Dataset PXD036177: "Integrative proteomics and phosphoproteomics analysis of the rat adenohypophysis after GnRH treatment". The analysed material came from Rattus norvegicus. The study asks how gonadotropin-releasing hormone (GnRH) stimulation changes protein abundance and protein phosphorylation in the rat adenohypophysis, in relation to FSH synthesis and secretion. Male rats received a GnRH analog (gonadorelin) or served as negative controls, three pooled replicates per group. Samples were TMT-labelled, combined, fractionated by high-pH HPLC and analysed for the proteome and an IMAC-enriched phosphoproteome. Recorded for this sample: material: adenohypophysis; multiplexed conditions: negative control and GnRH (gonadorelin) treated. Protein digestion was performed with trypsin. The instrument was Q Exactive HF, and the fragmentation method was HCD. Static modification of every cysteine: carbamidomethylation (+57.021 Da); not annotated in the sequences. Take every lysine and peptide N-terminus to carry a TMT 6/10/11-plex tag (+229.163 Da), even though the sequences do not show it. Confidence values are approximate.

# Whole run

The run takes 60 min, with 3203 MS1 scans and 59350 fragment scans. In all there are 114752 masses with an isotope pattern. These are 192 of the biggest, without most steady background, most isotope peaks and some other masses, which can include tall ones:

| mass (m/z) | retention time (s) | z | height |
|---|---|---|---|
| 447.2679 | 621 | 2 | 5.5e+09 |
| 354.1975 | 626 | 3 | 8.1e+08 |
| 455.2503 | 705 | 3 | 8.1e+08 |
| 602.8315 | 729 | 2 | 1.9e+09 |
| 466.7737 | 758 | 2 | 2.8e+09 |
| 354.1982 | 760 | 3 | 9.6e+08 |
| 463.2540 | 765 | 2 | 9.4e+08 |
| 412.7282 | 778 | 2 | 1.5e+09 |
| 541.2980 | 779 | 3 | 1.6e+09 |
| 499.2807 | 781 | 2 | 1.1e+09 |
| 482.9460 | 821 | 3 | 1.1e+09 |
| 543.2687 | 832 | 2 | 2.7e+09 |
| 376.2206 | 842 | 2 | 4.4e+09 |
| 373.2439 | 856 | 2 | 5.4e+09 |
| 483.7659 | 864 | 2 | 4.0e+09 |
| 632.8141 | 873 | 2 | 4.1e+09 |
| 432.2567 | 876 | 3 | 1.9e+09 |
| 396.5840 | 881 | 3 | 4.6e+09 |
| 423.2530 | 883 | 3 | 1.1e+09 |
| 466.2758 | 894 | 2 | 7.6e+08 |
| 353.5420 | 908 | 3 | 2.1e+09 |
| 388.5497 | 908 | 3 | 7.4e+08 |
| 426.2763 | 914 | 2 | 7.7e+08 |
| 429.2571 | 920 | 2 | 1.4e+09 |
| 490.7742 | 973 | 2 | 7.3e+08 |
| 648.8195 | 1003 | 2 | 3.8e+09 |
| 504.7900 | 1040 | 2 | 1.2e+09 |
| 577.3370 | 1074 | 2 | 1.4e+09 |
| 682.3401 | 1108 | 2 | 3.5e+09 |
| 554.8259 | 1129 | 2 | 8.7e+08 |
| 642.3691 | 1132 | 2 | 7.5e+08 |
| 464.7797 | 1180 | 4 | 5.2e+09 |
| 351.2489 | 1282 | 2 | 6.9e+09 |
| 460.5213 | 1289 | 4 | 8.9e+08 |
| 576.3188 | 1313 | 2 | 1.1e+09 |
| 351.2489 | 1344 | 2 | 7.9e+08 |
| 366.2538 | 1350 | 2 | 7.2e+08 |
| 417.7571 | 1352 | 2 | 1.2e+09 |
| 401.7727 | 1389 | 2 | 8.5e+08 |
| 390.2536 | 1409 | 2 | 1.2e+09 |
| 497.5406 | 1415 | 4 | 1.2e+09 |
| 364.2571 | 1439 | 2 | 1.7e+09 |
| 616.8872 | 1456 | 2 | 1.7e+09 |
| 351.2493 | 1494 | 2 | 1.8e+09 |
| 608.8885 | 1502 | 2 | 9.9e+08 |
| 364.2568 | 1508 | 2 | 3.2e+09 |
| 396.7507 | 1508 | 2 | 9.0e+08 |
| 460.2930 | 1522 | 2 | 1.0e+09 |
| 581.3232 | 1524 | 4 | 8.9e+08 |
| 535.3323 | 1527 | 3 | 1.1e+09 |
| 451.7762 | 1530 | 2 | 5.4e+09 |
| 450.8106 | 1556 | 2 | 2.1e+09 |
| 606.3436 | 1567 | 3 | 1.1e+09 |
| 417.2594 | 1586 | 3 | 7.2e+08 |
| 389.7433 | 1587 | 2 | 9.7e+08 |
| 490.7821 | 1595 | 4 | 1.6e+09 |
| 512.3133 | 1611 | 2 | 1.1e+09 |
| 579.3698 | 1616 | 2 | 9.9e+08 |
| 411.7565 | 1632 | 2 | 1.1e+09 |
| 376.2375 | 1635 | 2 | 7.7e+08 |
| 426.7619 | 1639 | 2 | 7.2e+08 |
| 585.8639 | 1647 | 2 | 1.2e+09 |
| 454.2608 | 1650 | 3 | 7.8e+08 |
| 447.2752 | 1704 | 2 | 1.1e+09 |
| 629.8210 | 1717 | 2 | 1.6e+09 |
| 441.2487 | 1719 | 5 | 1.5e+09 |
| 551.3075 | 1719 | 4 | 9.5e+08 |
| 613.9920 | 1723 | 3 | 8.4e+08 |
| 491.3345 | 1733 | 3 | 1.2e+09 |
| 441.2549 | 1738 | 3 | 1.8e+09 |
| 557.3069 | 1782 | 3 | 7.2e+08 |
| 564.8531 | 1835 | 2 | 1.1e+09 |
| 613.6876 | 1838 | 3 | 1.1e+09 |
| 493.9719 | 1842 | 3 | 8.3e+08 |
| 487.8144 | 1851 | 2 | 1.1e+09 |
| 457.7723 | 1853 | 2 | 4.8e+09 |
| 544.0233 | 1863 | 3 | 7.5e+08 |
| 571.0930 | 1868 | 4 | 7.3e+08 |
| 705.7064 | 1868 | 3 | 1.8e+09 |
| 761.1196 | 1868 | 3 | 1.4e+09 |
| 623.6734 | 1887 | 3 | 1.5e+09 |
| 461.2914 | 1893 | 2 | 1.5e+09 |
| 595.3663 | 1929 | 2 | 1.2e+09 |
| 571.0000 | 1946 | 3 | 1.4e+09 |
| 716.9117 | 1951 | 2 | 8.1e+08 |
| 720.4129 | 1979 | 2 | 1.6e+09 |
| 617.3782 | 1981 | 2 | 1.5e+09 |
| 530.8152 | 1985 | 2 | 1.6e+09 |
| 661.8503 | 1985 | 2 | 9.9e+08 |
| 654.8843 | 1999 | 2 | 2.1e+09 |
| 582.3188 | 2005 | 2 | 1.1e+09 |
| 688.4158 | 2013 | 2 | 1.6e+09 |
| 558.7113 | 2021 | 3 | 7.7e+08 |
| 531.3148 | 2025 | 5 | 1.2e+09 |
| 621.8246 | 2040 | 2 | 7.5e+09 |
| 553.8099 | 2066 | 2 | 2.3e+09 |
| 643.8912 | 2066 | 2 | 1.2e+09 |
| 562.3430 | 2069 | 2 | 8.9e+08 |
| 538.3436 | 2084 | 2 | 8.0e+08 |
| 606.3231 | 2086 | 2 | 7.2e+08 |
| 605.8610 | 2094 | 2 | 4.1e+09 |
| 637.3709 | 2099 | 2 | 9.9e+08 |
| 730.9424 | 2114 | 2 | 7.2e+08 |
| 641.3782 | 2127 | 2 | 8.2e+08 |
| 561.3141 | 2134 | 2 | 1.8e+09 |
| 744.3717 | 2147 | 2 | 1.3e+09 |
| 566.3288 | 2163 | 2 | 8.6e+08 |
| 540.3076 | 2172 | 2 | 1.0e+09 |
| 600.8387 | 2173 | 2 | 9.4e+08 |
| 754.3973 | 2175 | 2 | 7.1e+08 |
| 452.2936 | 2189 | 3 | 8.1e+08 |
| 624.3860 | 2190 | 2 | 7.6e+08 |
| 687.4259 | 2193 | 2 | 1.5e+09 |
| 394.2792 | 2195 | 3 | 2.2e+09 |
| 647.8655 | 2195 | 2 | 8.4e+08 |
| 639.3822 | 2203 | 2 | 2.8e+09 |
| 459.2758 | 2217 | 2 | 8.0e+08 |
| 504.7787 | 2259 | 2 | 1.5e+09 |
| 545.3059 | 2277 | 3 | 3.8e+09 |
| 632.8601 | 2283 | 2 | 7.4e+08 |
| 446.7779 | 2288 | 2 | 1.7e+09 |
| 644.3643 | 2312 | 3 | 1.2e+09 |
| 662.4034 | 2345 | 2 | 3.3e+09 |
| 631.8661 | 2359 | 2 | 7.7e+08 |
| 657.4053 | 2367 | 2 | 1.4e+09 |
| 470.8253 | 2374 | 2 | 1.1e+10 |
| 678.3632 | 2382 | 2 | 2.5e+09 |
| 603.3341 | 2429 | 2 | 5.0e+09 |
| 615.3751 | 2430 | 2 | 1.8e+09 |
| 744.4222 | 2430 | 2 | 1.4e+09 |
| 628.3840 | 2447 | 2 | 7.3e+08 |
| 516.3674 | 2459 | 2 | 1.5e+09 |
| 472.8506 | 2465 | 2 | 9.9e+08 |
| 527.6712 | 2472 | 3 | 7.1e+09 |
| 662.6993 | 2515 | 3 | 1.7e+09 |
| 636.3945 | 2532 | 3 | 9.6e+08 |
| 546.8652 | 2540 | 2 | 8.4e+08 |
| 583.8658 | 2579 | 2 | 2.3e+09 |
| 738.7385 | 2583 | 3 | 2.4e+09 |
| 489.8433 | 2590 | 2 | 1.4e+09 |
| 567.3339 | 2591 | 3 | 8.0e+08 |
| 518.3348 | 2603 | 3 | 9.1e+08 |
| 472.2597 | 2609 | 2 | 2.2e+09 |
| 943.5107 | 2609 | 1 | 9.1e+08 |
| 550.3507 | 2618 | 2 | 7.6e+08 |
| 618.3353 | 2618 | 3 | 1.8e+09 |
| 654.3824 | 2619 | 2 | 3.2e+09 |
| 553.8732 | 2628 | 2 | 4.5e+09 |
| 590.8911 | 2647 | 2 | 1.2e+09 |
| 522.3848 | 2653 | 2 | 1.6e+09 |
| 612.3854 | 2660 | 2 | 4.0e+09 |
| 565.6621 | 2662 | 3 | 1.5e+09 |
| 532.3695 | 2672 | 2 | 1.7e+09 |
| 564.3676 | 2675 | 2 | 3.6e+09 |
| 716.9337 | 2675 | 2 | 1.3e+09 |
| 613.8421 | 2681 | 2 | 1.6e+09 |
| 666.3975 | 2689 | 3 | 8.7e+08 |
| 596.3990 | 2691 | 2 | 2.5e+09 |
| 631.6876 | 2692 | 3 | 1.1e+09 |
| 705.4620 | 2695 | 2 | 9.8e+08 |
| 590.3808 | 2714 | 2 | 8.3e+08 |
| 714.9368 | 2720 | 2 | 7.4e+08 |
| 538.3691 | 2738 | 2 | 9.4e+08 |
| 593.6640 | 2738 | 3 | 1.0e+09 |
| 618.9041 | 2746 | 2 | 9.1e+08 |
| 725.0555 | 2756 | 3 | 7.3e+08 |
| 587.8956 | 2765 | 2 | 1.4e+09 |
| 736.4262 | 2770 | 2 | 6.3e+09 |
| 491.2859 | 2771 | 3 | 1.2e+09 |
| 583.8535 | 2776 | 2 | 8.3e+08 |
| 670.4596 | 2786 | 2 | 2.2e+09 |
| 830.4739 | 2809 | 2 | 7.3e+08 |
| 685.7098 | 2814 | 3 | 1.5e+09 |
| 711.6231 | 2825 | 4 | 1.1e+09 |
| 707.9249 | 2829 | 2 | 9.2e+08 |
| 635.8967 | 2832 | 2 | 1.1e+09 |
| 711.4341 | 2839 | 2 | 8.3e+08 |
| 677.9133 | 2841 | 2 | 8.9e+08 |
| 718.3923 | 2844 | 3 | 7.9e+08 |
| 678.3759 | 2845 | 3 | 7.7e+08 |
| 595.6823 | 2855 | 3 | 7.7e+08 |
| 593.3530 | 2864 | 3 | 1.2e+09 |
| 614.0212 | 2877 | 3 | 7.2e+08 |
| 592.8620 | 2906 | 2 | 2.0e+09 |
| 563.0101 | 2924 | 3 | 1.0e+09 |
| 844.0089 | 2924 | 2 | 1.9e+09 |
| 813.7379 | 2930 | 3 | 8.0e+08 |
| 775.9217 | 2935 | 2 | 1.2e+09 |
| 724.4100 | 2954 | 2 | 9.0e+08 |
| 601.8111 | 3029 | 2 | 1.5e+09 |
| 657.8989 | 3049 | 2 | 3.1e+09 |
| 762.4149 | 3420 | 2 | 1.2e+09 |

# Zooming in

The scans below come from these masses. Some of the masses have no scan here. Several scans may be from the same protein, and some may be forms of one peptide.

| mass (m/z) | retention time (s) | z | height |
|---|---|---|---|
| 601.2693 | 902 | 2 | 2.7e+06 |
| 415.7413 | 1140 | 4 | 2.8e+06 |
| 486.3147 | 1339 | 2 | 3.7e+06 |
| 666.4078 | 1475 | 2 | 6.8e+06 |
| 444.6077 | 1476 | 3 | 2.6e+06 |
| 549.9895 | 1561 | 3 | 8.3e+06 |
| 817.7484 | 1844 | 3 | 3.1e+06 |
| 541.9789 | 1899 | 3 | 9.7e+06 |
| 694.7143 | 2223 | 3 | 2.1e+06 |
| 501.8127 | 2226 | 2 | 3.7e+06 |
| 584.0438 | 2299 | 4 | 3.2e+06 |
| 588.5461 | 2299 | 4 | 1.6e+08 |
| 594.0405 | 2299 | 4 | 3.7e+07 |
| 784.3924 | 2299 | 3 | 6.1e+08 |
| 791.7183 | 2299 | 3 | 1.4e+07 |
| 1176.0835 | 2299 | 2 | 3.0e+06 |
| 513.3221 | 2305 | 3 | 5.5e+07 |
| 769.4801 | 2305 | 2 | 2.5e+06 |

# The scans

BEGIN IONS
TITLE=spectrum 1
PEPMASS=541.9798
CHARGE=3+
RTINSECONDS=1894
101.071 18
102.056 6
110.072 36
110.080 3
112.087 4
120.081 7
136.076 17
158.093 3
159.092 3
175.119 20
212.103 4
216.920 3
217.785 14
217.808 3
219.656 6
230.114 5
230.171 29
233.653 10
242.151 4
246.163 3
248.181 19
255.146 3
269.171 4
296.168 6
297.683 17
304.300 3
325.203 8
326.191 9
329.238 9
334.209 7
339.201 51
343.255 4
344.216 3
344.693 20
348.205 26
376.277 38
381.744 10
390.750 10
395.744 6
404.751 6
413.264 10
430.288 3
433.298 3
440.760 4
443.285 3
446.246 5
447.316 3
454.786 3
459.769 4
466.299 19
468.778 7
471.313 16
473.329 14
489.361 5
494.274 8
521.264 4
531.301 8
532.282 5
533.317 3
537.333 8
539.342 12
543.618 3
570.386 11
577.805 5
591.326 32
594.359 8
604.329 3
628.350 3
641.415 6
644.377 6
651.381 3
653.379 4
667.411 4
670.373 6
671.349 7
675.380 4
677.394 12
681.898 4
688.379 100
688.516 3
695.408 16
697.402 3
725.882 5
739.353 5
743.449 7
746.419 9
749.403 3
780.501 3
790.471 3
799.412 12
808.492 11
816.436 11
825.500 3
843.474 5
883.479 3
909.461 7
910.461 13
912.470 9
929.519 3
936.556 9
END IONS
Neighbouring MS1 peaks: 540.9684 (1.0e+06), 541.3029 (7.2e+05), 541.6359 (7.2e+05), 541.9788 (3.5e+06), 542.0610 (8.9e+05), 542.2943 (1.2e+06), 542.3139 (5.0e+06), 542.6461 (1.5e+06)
Candidate sequences: {"VHAGTLQPPFTAR": "99%"}
Marked peaks: y1 175.119; y4 494.274; y5 591.326; y5++ 296.168; y6 688.379; y6++ 344.693; y7 816.436; y8 929.519; b1 329.238; b2 466.299; b2++ 233.653; b3 537.333; b3++ 269.171; b4 594.359; b4++ 297.683; b5 695.408; b5++ 348.205; b6 808.492; b6++ 404.751; b7 936.556; b7++ 468.778; y1-NH3 158.093; y6-H2O 670.373; y6-NH3 671.349; y7-NH3 799.412; b5-H2O 677.394; b5-H2O++ 339.201; b6-H2O 790.471; b6-H2O++ 395.744; b7-H2O++ 459.769; a5 667.411; internal-AGT-H2O 212.103; internal-AGT 230.114; internal-LQ 242.151; imm. Q 101.071; imm. H 110.072; imm. R-NH3 112.087; imm. F 120.081; intact tag 230.171

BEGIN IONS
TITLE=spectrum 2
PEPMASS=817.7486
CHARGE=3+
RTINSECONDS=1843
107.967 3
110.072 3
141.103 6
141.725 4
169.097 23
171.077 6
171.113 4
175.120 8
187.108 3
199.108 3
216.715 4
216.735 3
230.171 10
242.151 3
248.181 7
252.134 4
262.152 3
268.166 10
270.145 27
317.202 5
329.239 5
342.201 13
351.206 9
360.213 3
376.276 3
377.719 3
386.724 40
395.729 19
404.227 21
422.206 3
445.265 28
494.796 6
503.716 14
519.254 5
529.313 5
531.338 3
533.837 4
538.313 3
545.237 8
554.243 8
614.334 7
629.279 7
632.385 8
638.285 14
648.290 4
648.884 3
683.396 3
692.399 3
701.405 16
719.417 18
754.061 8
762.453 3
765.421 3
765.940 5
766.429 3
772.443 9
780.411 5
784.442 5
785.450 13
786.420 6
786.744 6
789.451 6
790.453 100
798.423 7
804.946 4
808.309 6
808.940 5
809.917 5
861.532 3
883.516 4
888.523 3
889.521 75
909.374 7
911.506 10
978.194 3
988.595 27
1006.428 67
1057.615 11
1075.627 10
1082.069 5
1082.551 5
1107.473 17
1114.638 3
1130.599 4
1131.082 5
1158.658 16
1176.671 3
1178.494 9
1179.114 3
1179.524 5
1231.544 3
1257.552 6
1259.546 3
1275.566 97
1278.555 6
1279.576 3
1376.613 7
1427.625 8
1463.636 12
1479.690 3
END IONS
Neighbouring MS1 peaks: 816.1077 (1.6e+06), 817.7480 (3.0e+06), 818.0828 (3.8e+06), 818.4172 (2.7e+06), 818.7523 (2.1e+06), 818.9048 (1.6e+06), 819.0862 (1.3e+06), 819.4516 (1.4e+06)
Candidate sequences: {"VTTTSAVVSTPATPTCEDAASR": "99%"}
Marked peaks: y1 175.120; y2 262.152; y4 404.227; y5 519.254; y6 648.290; y8 909.374; y9 1006.428; y9++ 503.716; y10 1107.473; y10++ 554.243; y12 1275.566; y12++ 638.285; y13 1376.613; y14 1463.636; b1 329.239; b3 531.338; b4 632.385; b5 719.417; b6 790.453; b7 889.521; b8 988.595; b9 1075.627; b10 1176.671; y10-H2O++ 545.237; y12-H2O 1257.552; y12-H2O++ 629.279; b5-H2O 701.405; b6-H2O 772.443; b9-H2O 1057.615; b10-H2O 1158.658; a6 762.453; a7 861.532; internal-PA-CO 141.103; internal-PA 169.097; internal-AV 171.113; internal-VS 187.108; internal-TP 199.108; internal-TPA-H2O 252.134; internal-TPA 270.145; intact tag 230.171

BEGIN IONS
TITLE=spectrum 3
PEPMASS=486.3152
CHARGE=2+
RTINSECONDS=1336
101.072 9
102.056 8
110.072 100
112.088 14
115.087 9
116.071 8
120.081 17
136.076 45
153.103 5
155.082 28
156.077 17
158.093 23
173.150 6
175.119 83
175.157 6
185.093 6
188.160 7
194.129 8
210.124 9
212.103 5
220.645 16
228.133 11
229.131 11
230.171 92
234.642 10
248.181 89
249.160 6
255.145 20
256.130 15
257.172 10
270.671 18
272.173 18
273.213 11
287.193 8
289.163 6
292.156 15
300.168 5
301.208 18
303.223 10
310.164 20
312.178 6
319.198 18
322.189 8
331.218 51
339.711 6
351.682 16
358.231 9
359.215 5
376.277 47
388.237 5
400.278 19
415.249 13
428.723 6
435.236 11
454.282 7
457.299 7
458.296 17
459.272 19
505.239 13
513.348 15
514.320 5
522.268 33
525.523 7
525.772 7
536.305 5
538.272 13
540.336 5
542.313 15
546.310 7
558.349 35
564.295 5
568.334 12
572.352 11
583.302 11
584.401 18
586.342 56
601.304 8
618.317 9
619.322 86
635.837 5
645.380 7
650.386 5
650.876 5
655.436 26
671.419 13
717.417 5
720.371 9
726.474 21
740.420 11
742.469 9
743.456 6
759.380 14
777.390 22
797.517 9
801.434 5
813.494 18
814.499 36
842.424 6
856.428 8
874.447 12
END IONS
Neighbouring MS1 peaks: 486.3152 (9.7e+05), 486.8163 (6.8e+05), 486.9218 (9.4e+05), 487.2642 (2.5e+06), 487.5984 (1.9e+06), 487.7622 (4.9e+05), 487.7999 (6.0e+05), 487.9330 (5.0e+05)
Candidate sequences: {"AVIAAAAR": "99%"}
Marked peaks: y1 175.119; y4 388.237; y5 459.272; y6 572.352; y7 671.419; b1 301.208; b2 400.278; b4 584.401; b5 655.436; b6 726.474; b7 797.517; y1-NH3 158.093; y2-NH3 229.131; y3-NH3 300.168; a1 273.213; imm. R-NH3 112.088; intact tag 230.171
Probable second peptide in the scan: TPGTPGTPSYPR (3+), giving y2 272.173; y3 435.236; y4 522.268; b4 586.342; y5 619.322; y6 720.371; b6 740.420; y7 777.390; y8 874.447

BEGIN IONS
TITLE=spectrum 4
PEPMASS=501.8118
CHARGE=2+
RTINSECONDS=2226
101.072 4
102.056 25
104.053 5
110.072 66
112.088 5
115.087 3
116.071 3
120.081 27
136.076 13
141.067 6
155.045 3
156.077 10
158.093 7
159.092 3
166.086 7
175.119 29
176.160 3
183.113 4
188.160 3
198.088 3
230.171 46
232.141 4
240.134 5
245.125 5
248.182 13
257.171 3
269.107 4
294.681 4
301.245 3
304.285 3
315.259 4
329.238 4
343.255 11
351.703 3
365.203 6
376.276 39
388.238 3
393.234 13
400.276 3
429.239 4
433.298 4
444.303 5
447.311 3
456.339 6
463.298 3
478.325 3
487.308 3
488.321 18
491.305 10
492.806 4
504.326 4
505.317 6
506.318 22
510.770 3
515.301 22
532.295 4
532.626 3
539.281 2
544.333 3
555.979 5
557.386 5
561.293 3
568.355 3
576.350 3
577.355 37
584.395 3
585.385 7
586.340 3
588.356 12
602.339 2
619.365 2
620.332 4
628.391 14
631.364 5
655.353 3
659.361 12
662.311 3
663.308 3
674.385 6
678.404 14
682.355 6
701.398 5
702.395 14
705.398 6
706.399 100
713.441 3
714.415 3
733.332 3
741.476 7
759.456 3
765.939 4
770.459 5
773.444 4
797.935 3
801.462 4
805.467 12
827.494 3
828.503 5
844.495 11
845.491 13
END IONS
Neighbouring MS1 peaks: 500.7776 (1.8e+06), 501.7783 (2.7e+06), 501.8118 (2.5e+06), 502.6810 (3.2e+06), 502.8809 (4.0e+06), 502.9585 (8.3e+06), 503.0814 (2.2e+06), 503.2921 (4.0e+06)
Candidate sequences: {"VADLLSR": "60%"}
Marked peaks: y1 175.119; y4 488.321; y6 674.385; b1 329.238; b2 400.276; b3 515.301; b4 628.391; b5 741.476; b6 828.503; y1-NH3 158.093; y2-NH3 245.125; a1 301.245; a3 487.308; precursor-H2O++ 492.806; imm. R-NH3 112.088; intact tag 230.171

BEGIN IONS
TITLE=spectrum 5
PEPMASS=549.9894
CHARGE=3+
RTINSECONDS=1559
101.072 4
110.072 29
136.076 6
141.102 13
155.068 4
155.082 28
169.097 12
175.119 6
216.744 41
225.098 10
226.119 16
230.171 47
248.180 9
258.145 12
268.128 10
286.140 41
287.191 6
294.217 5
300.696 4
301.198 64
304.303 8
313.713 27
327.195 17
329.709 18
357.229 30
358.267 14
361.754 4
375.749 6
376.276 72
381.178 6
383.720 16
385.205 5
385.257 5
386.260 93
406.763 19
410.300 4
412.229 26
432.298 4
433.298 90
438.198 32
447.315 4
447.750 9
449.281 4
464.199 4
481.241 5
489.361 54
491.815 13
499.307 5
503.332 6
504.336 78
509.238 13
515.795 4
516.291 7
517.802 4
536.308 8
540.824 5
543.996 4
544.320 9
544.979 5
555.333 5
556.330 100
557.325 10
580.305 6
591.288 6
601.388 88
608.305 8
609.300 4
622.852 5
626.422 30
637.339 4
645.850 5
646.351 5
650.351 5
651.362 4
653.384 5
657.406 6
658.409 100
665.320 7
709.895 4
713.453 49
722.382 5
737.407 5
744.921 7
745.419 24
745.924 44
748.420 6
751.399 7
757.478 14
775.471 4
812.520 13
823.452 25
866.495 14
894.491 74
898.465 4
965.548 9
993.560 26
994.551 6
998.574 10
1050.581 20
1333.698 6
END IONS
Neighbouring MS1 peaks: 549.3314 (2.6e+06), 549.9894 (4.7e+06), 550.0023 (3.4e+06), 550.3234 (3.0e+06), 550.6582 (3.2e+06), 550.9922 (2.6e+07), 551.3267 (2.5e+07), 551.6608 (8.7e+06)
Candidate sequences: {"KYFTNCK": "80%"}
Marked peaks: y1 376.276; y2 536.308; y3 650.351; y4 751.399; y5 898.465; b1++ 294.217; b2++ 375.749; b3++ 449.281; y1-H2O 358.267; precursor-NH3+++ 544.320; imm. Y 136.076; intact tag 230.171

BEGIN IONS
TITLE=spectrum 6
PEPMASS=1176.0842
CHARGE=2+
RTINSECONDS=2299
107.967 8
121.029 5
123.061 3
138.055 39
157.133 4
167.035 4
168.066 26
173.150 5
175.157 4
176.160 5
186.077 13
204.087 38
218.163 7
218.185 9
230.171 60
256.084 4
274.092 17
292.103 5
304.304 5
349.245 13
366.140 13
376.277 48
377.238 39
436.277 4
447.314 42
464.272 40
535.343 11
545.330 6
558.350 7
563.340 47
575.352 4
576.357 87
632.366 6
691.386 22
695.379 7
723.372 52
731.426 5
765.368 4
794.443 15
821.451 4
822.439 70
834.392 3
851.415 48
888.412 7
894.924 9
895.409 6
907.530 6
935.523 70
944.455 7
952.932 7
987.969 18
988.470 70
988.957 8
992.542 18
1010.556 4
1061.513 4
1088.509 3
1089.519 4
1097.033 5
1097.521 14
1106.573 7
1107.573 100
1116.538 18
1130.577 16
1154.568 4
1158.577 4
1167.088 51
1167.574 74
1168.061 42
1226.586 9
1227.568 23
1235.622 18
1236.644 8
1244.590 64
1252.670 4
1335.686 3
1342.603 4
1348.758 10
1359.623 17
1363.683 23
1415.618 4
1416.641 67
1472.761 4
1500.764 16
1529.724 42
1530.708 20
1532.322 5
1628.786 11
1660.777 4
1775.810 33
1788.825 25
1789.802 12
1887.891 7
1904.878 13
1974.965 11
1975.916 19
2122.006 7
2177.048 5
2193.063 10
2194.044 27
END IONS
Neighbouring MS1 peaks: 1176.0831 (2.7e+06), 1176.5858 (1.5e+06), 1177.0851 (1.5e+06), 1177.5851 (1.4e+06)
Candidate sequences: {"FSVCVLGDQQHCDEAK": "99%"}
Marked peaks: y1 376.277; y2 447.314; y3 576.357; y4 691.386; y5 851.415; y6 988.470; y7 1116.538; y8 1244.590; y9 1359.623; y10 1416.641; y11 1529.724; y11++ 765.368; y12 1628.786; y13 1788.825; y13++ 894.924; y14 1887.891; y14++ 944.455; y15++ 987.969; b1 377.238; b2 464.272; b3 563.340; b4 723.372; b5 822.439; b6 935.523; b7 992.542; b8 1107.573; b9 1235.622; b10 1363.683; b11 1500.764; b12 1660.777; b13 1775.810; b13++ 888.412; b14 1904.878; b14++ 952.932; b15 1975.916; y3-H2O 558.350; y5-NH3 834.392; y8-H2O 1226.586; y8-NH3 1227.568; y9-NH3 1342.603; b3-H2O 545.330; a1 349.245; a2 436.277; a3 535.343; a4 695.379; a5 794.443; a6 907.530; a11 1472.761; precursor-H2O++ 1167.088; precursor-NH3++ 1167.574; intact tag 230.171

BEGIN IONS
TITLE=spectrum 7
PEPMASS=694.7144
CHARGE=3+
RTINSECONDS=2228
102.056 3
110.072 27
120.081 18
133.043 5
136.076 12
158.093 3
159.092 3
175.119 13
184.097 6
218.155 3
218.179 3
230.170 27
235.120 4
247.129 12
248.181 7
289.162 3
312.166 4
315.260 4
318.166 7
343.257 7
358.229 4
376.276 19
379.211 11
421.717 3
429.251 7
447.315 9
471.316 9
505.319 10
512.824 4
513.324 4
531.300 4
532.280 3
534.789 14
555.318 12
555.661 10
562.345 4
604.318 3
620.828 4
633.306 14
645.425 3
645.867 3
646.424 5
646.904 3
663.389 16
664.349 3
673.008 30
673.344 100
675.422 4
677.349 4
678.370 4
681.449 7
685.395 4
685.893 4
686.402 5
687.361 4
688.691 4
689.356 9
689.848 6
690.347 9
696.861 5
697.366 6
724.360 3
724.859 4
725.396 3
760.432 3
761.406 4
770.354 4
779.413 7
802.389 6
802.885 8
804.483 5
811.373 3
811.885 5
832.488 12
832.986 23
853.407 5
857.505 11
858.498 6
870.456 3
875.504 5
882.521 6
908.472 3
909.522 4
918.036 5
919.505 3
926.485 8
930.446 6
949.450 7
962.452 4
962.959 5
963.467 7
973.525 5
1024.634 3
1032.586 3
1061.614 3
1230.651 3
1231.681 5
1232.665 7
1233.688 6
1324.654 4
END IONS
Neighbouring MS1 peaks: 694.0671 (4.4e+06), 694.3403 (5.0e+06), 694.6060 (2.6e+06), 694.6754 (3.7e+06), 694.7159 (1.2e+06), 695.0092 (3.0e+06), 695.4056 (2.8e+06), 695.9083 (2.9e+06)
Candidate sequences: {"IPM(+15.99)SLGEPHAELDAK": "98%"}
Marked peaks: y1 376.276; y2 447.315; y3 562.345; y4 675.422; y6 875.504; y8++ 555.318; y14++ 870.456; b1 343.257; b7 973.525; b9++ 604.318; y6-H2O 857.505; y6-H2O++ 429.251; b7-CH4SO 909.522; a1 315.260; imm. E 102.056; imm. H 110.072; intact tag 230.170

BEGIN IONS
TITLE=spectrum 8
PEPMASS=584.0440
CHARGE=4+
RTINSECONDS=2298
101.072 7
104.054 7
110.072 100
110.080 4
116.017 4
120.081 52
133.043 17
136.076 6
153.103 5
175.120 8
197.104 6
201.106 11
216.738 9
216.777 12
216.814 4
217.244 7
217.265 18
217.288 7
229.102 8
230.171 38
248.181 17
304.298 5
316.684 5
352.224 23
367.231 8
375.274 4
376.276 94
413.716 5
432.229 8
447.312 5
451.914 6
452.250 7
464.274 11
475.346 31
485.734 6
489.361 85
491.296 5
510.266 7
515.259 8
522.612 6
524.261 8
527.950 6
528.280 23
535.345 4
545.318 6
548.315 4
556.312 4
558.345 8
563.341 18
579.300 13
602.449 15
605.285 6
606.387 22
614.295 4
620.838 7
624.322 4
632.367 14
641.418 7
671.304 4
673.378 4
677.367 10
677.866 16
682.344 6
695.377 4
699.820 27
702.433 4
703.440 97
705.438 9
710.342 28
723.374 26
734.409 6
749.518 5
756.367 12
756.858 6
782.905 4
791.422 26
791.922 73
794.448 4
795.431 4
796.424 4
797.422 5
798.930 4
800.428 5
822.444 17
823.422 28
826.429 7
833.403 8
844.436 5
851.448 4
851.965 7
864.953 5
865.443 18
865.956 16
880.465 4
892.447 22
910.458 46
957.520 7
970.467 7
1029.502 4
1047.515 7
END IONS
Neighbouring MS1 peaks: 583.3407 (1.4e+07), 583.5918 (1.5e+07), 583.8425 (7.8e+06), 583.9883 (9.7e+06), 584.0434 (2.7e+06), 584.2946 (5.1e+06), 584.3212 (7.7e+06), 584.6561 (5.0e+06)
Candidate sequences: {"FSVCVLGDQQHCDE(-18.01)AK": "50%", "FSVCVLGDQQHCD(-18.01)EAK": "40%"}
These differ only in where the modification sits.
Marked peaks (best match): y1 376.276; y2 447.312; y3 558.345; y4 673.378; y5 833.403; y6 970.467; y6++ 485.734; y9++ 671.304; y10++ 699.820; y11++ 756.367; b2 464.274; b3 563.341; b4 723.374; b5 822.444; y8-NH3++ 605.285; b3-H2O 545.318; a3 535.345; a4 695.377; a5 794.448; imm. Q 101.072; imm. H 110.072; imm. F 120.081; imm. C(cam) 133.043; intact tag 230.171

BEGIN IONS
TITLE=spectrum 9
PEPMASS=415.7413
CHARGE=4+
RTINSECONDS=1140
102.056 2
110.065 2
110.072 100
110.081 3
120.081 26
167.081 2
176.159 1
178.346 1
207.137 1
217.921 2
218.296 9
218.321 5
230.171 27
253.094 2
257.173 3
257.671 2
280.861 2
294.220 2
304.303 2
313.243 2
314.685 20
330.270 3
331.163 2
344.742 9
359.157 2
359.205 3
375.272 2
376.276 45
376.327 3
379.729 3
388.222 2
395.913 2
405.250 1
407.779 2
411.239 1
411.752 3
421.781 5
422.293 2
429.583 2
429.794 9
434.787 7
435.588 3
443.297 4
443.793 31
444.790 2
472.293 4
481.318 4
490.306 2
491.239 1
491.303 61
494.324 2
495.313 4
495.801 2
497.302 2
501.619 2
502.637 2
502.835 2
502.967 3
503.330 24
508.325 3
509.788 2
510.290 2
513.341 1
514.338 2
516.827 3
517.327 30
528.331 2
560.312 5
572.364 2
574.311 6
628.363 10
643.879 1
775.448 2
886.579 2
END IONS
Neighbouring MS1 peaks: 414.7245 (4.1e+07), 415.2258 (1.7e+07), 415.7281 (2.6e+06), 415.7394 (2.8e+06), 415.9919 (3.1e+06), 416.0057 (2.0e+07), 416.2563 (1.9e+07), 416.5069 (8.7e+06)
Candidate sequences: {"QRPFPYEHK": "95%"}
Marked peaks: y1 376.276; y2 513.341; y2++ 257.173; b2 514.338; b2++ 257.671; b4++ 379.729; b6++ 509.788; b7++ 574.311; b2-NH3 497.302; precursor-H2O++++ 411.239; imm. E 102.056; imm. H 110.072; imm. F 120.081; intact tag 230.171; b6++ M+1 510.290

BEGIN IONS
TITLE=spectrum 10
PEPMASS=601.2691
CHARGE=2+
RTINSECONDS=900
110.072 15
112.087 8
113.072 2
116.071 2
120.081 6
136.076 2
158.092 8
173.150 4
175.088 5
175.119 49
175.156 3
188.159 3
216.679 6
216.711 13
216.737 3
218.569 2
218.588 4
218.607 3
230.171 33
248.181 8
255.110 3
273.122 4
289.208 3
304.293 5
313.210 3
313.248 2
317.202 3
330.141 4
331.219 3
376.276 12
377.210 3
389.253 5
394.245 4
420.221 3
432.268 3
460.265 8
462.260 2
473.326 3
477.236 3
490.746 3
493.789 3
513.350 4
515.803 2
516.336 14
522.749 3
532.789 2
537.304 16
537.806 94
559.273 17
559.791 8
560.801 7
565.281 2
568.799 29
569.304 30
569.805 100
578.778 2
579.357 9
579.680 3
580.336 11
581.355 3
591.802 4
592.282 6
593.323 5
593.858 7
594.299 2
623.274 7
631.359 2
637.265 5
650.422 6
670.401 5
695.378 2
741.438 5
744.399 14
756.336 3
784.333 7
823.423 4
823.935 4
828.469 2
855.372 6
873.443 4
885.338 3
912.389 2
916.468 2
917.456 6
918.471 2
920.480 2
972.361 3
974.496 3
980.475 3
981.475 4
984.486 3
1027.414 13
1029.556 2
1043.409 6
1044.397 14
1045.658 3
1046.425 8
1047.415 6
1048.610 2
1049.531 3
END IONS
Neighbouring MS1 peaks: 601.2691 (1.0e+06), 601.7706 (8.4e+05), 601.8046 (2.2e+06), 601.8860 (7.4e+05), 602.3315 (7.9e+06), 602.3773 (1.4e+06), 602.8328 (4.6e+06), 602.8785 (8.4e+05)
Candidate sequences: {"SCCFAGDR": "90%"}
Marked peaks: y1 175.119; y5 565.281; y7 885.338; b1 317.202; b2 477.236; b3 637.265; b4 784.333; b5 855.372; b6 912.389; b7 1027.414; y1-NH3 158.092; y2-NH3 273.122; y3-NH3 330.141; a1 289.208; a4 756.336; imm. R-NH3 112.087; imm. F 120.081; intact tag 230.171

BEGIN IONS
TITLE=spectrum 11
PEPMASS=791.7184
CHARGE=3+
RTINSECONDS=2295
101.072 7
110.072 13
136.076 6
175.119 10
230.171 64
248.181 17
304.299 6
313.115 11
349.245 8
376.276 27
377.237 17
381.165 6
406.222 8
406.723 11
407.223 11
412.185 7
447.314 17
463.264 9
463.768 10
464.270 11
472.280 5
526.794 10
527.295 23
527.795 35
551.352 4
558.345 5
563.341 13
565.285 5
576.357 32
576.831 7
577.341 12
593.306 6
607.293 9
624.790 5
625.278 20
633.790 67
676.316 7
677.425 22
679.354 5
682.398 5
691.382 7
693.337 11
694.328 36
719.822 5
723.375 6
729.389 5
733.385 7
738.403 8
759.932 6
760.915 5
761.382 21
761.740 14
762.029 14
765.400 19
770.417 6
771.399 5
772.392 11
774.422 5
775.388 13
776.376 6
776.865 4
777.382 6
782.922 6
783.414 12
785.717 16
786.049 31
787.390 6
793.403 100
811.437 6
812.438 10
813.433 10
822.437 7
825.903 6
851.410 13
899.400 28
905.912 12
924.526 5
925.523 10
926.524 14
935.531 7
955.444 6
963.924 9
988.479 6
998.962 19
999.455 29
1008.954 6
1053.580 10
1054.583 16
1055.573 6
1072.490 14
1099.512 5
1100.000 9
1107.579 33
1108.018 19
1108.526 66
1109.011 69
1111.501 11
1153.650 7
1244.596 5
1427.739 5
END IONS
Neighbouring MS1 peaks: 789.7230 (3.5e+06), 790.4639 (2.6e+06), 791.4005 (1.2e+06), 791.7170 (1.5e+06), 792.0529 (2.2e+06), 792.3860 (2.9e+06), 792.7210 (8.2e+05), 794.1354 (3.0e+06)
Compared with scan 6, this peptide measures about 21.98 Da heavier. Recurring here: scan 6's b6, y1, y2, y3, y4, y5, y6 and y8. Moved by the same mass, divided by the ion's charge: scan 6's b13++ to 899.400, b14++ to 963.924, y13++ to 905.912, y14++ to 955.444, y15++ to 998.962.
Candidate sequences: {"FSVCVLGDQQHCDEAK plus a sodium ion in place of a proton (+21.982 Da), site not determined": "90%"}
Marked peaks: y1 376.276; y2 447.314; y3 576.357; y4 691.382; y5 851.410; y6 988.479; y8 1244.596; y10++ 719.822; y12++ 825.903; y13++ 905.912; y14++ 955.444; y15++ 998.962; b1 377.237; b2 464.270; b3 563.341; b4 723.375; b5 822.437; b6 935.531; b13++ 899.400; b14++ 963.924; b15++ 999.455; y3-H2O 558.345; y7-NH3 1099.512; a1 349.245; precursor-H2O+++ 785.717; precursor-NH3+++ 786.049; imm. Q 101.072; imm. H 110.072; intact tag 230.171

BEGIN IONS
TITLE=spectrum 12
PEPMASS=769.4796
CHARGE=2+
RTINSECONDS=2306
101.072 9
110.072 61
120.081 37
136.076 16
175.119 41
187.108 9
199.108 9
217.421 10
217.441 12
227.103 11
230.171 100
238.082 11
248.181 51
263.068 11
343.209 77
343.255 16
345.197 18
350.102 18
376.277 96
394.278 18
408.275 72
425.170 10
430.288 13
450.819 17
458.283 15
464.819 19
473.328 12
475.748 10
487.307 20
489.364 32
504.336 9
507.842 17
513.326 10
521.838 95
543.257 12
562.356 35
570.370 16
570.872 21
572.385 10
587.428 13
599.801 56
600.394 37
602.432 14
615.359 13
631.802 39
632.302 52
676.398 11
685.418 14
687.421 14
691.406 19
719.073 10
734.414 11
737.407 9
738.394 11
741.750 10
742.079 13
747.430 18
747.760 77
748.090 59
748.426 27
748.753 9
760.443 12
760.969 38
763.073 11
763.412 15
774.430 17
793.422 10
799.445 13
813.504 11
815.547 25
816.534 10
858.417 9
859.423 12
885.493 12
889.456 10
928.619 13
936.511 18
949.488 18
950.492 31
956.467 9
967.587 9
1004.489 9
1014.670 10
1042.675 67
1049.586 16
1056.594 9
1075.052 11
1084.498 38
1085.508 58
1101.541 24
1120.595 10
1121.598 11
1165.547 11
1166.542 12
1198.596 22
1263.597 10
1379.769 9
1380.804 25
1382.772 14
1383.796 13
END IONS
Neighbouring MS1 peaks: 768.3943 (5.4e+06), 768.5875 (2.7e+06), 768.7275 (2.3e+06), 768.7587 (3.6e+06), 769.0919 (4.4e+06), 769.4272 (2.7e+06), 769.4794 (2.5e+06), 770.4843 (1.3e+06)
Candidate sequences: {"DLLNNHILK": "90%"}
Marked peaks: y1 376.277; y2 489.364; y6 967.587; b1 345.197; b2 458.283; b4 685.418; b5 799.445; b6 936.511; b7 1049.586; a2 430.288; precursor-NH3++ 760.969; imm. H 110.072; intact tag 230.171
Probable second peptide in the scan: LSGISM(+15.99)DVAVPENTGQDPAR (3+), giving y1 175.119; y3 343.209; b3 487.307; b4 600.394; b5 687.421; b7 949.488; y10 1084.498

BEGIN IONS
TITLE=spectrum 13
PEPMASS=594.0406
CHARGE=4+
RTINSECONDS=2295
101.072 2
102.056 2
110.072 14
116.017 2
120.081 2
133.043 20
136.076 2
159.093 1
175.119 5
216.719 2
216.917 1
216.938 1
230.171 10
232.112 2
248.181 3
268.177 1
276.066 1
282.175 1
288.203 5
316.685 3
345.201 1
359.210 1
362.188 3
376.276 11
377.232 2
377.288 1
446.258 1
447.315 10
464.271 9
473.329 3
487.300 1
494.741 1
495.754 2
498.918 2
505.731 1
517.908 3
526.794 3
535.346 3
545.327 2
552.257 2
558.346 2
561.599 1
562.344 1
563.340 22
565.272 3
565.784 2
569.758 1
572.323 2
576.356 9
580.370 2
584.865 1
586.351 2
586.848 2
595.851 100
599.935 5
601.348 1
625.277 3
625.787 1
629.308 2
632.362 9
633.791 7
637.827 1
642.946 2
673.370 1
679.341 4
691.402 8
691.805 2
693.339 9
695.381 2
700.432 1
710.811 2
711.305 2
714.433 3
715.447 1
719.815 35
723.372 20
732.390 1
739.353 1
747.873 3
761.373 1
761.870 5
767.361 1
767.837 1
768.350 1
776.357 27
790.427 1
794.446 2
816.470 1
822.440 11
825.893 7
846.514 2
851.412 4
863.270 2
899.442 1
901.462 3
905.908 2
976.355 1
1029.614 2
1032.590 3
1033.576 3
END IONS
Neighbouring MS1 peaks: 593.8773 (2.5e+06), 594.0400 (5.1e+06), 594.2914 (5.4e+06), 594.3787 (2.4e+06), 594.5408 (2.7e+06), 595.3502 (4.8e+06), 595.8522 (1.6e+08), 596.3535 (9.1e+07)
The same neutral mass and time as scan 11, whose b4, b5, y2, y3, y5, y10++, y12++ and y13++ recur. So this is probably the same peptide, though this scan can't settle it alone.
Candidate sequences: unidentified

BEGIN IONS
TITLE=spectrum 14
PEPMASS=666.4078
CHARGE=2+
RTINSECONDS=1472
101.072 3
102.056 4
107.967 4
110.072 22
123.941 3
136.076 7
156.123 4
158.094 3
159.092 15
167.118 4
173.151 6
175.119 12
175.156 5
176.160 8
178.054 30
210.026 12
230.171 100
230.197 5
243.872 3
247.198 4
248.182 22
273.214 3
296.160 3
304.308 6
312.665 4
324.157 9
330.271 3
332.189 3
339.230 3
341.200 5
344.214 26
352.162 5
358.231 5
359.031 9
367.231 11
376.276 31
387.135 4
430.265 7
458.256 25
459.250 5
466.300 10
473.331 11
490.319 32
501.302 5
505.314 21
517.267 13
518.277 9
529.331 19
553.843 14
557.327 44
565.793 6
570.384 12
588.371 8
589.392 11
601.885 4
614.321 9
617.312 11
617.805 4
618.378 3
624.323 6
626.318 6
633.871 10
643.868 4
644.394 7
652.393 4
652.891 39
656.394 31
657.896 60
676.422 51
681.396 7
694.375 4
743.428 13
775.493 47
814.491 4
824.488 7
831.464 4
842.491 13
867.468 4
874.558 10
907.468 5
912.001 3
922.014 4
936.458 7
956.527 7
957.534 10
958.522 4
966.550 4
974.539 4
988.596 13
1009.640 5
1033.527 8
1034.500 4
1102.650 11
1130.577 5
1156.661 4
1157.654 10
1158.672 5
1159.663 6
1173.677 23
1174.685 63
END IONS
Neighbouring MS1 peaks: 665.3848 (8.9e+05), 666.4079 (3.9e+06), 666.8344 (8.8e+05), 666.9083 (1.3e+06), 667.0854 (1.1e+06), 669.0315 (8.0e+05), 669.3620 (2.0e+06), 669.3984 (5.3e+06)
Candidate sequences: {"NNVVSVNK": "99%"}
Marked peaks: y1 376.276; y2 490.319; y3 589.392; y4 676.422; y5 775.493; y6 874.558; y7 988.596; b1 344.214; b2 458.256; b3 557.327; b4 656.394; b5 743.428; b6 842.491; b7 956.527; b6-H2O 824.488; a2 430.265; a3 529.331; precursor-NH3++ 657.896; intact tag 230.171

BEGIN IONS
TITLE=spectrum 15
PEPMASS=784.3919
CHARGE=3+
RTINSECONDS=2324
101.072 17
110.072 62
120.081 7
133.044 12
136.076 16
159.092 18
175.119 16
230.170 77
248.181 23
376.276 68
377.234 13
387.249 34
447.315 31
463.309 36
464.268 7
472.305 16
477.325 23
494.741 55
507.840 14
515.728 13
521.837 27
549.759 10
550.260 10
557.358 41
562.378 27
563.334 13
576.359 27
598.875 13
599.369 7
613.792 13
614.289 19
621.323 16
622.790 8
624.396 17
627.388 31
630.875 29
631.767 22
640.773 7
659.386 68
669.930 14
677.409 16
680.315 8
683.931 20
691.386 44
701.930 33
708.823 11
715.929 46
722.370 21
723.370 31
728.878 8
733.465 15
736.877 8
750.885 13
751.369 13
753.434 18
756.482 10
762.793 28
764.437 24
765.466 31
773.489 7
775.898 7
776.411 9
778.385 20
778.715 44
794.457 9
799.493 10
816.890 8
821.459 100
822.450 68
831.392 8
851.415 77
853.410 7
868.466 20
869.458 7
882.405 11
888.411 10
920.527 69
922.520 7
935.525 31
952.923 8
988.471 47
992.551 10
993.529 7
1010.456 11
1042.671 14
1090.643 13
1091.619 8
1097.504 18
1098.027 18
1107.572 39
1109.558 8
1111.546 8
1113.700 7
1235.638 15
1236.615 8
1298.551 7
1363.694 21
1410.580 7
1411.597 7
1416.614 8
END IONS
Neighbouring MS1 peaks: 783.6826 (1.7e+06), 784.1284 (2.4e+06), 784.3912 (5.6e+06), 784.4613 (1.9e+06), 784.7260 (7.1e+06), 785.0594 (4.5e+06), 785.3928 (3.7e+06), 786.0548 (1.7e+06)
The same neutral mass as scan 6, at another charge and at about the same time. The peaks in common include scan 6's b14++, y1, y2, y3, y4, y5, y6 and y10.
Candidate sequences: {"FSVCVLGDQQHCDEAK": "99%"}
Marked peaks: y1 376.276; y2 447.315; y3 576.359; y4 691.386; y5 851.415; y6 988.471; y6++ 494.741; y8++ 622.790; y9++ 680.315; y10 1416.614; y10++ 708.823; b1 377.234; b2 464.268; b3 563.334; b4 723.370; b5 822.450; b6 935.525; b7 992.551; b8 1107.572; b9 1235.638; b10 1363.694; b11++ 750.885; b13++ 888.411; b14++ 952.923; y7-H2O++ 549.759; y7-NH3++ 550.260; y8-H2O++ 613.792; y8-NH3++ 614.289; precursor-H2O+++ 778.385; precursor-NH3+++ 778.715; imm. Q 101.072; imm. H 110.072; imm. F 120.081; imm. C(cam) 133.044; intact tag 230.170
Probable second peptide in the scan: KADIGVAM(+15.99)GIVGSDVSK (3+), giving y2 463.309; y3 562.378; y4 677.409; y5 764.437; b3 773.489; y6 821.459; y7 920.527; b6 1042.671; b7 1113.700

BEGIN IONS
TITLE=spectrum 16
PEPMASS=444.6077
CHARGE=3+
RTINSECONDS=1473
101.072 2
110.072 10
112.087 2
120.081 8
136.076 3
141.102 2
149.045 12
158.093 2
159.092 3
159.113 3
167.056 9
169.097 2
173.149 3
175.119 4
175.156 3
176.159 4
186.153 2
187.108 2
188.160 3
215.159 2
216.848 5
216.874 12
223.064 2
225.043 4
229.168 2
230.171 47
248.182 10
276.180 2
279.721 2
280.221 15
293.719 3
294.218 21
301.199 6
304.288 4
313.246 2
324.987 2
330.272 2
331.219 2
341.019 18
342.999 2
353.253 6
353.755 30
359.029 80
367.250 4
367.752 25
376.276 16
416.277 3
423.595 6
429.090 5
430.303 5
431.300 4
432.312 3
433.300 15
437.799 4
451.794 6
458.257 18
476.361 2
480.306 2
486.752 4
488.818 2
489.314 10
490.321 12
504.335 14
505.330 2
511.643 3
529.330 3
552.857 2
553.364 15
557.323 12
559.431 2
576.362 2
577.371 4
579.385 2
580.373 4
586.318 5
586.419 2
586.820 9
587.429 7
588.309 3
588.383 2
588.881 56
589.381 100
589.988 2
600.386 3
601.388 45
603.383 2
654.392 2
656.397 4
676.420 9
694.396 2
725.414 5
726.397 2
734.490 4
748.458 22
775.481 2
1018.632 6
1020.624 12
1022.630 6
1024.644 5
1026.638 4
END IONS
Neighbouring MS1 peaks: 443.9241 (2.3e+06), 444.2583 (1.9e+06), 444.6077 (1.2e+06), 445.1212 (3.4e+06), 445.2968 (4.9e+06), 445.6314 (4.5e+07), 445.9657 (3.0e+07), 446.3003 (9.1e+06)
The same neutral mass as scan 14, in a different charge state and at about the same time. Recurring here: that scan's b2, b3, b4, y1, y2, y3, y4 and y5.
Candidate sequences: {"NNVVSVNK": "99%"}
Marked peaks: y1 376.276; y2 490.321; y3 589.381; y4 676.420; y5 775.481; b2 458.257; b3 557.323; b4 656.397; b5-H2O 725.414; b5-NH3 726.397; a3 529.330; intact tag 230.171

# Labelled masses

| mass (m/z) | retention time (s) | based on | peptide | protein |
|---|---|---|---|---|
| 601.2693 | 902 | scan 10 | SCCFAGDR | Dcaf5 |
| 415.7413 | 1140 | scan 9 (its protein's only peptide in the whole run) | QRPFPYEHK | Armcx6 (rests on one peptide) |
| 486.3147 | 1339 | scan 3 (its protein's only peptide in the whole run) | AVIAAAAR | Vangl2 (rests on one peptide) |
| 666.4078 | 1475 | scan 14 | NNVVSVNK | Tgfbi |
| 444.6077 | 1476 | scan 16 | NNVVSVNK | Tgfbi |
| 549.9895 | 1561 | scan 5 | KYFTNCK (uncertain) | Tgfbi, if the peptide is right |
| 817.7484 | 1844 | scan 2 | VTTTSAVVSTPATPTCEDAASR | Dcaf5 |
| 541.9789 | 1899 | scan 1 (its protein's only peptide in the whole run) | VHAGTLQPPFTAR | Ints5 (rests on one peptide) |
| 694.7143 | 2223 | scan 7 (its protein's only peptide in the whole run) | IPM(+15.99)SLGEPHAELDAK | Pih1d1 (rests on one peptide) |
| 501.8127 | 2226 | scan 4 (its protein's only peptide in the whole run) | VADLLSR (uncertain) | Pcdhgc5, if the peptide is right (rests on one peptide) |
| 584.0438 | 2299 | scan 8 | FSVCVLGDQQHCDE(-18.01)AK (site uncertain) | Rpl10a |
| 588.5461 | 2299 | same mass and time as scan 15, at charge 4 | FSVCVLGDQQHCDEAK | Rpl10a |
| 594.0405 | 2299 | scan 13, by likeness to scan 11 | FSVCVLGDQQHCDEAK with a sodium ion in place of a proton (+21.982 Da) (unlocalised) | Rpl10a |
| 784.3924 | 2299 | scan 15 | FSVCVLGDQQHCDEAK | Rpl10a |
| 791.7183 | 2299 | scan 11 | FSVCVLGDQQHCDEAK with a sodium ion in place of a proton (+21.982 Da); the site is not settled | Rpl10a |
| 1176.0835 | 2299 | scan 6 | FSVCVLGDQQHCDEAK | Rpl10a |
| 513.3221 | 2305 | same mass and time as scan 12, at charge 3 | DLLNNHILK | Tgfbi |
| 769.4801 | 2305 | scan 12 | DLLNNHILK | Tgfbi |

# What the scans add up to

- Scans 2 and 10: 2 peptides of DDB1- and CUL4-associated factor 5 (Dcaf5, A6HCI8). These scans cover residues 284-291 and 488-509 of its 946 residues.
- Scans 12, 14 and 16: 2 peptides of Transforming growth factor-beta-induced protein ig-h3 (Tgfbi, D4A8G5). These scans cover residues 305-313 and 603-610 of its 685 residues. Scan 5 may belong here too.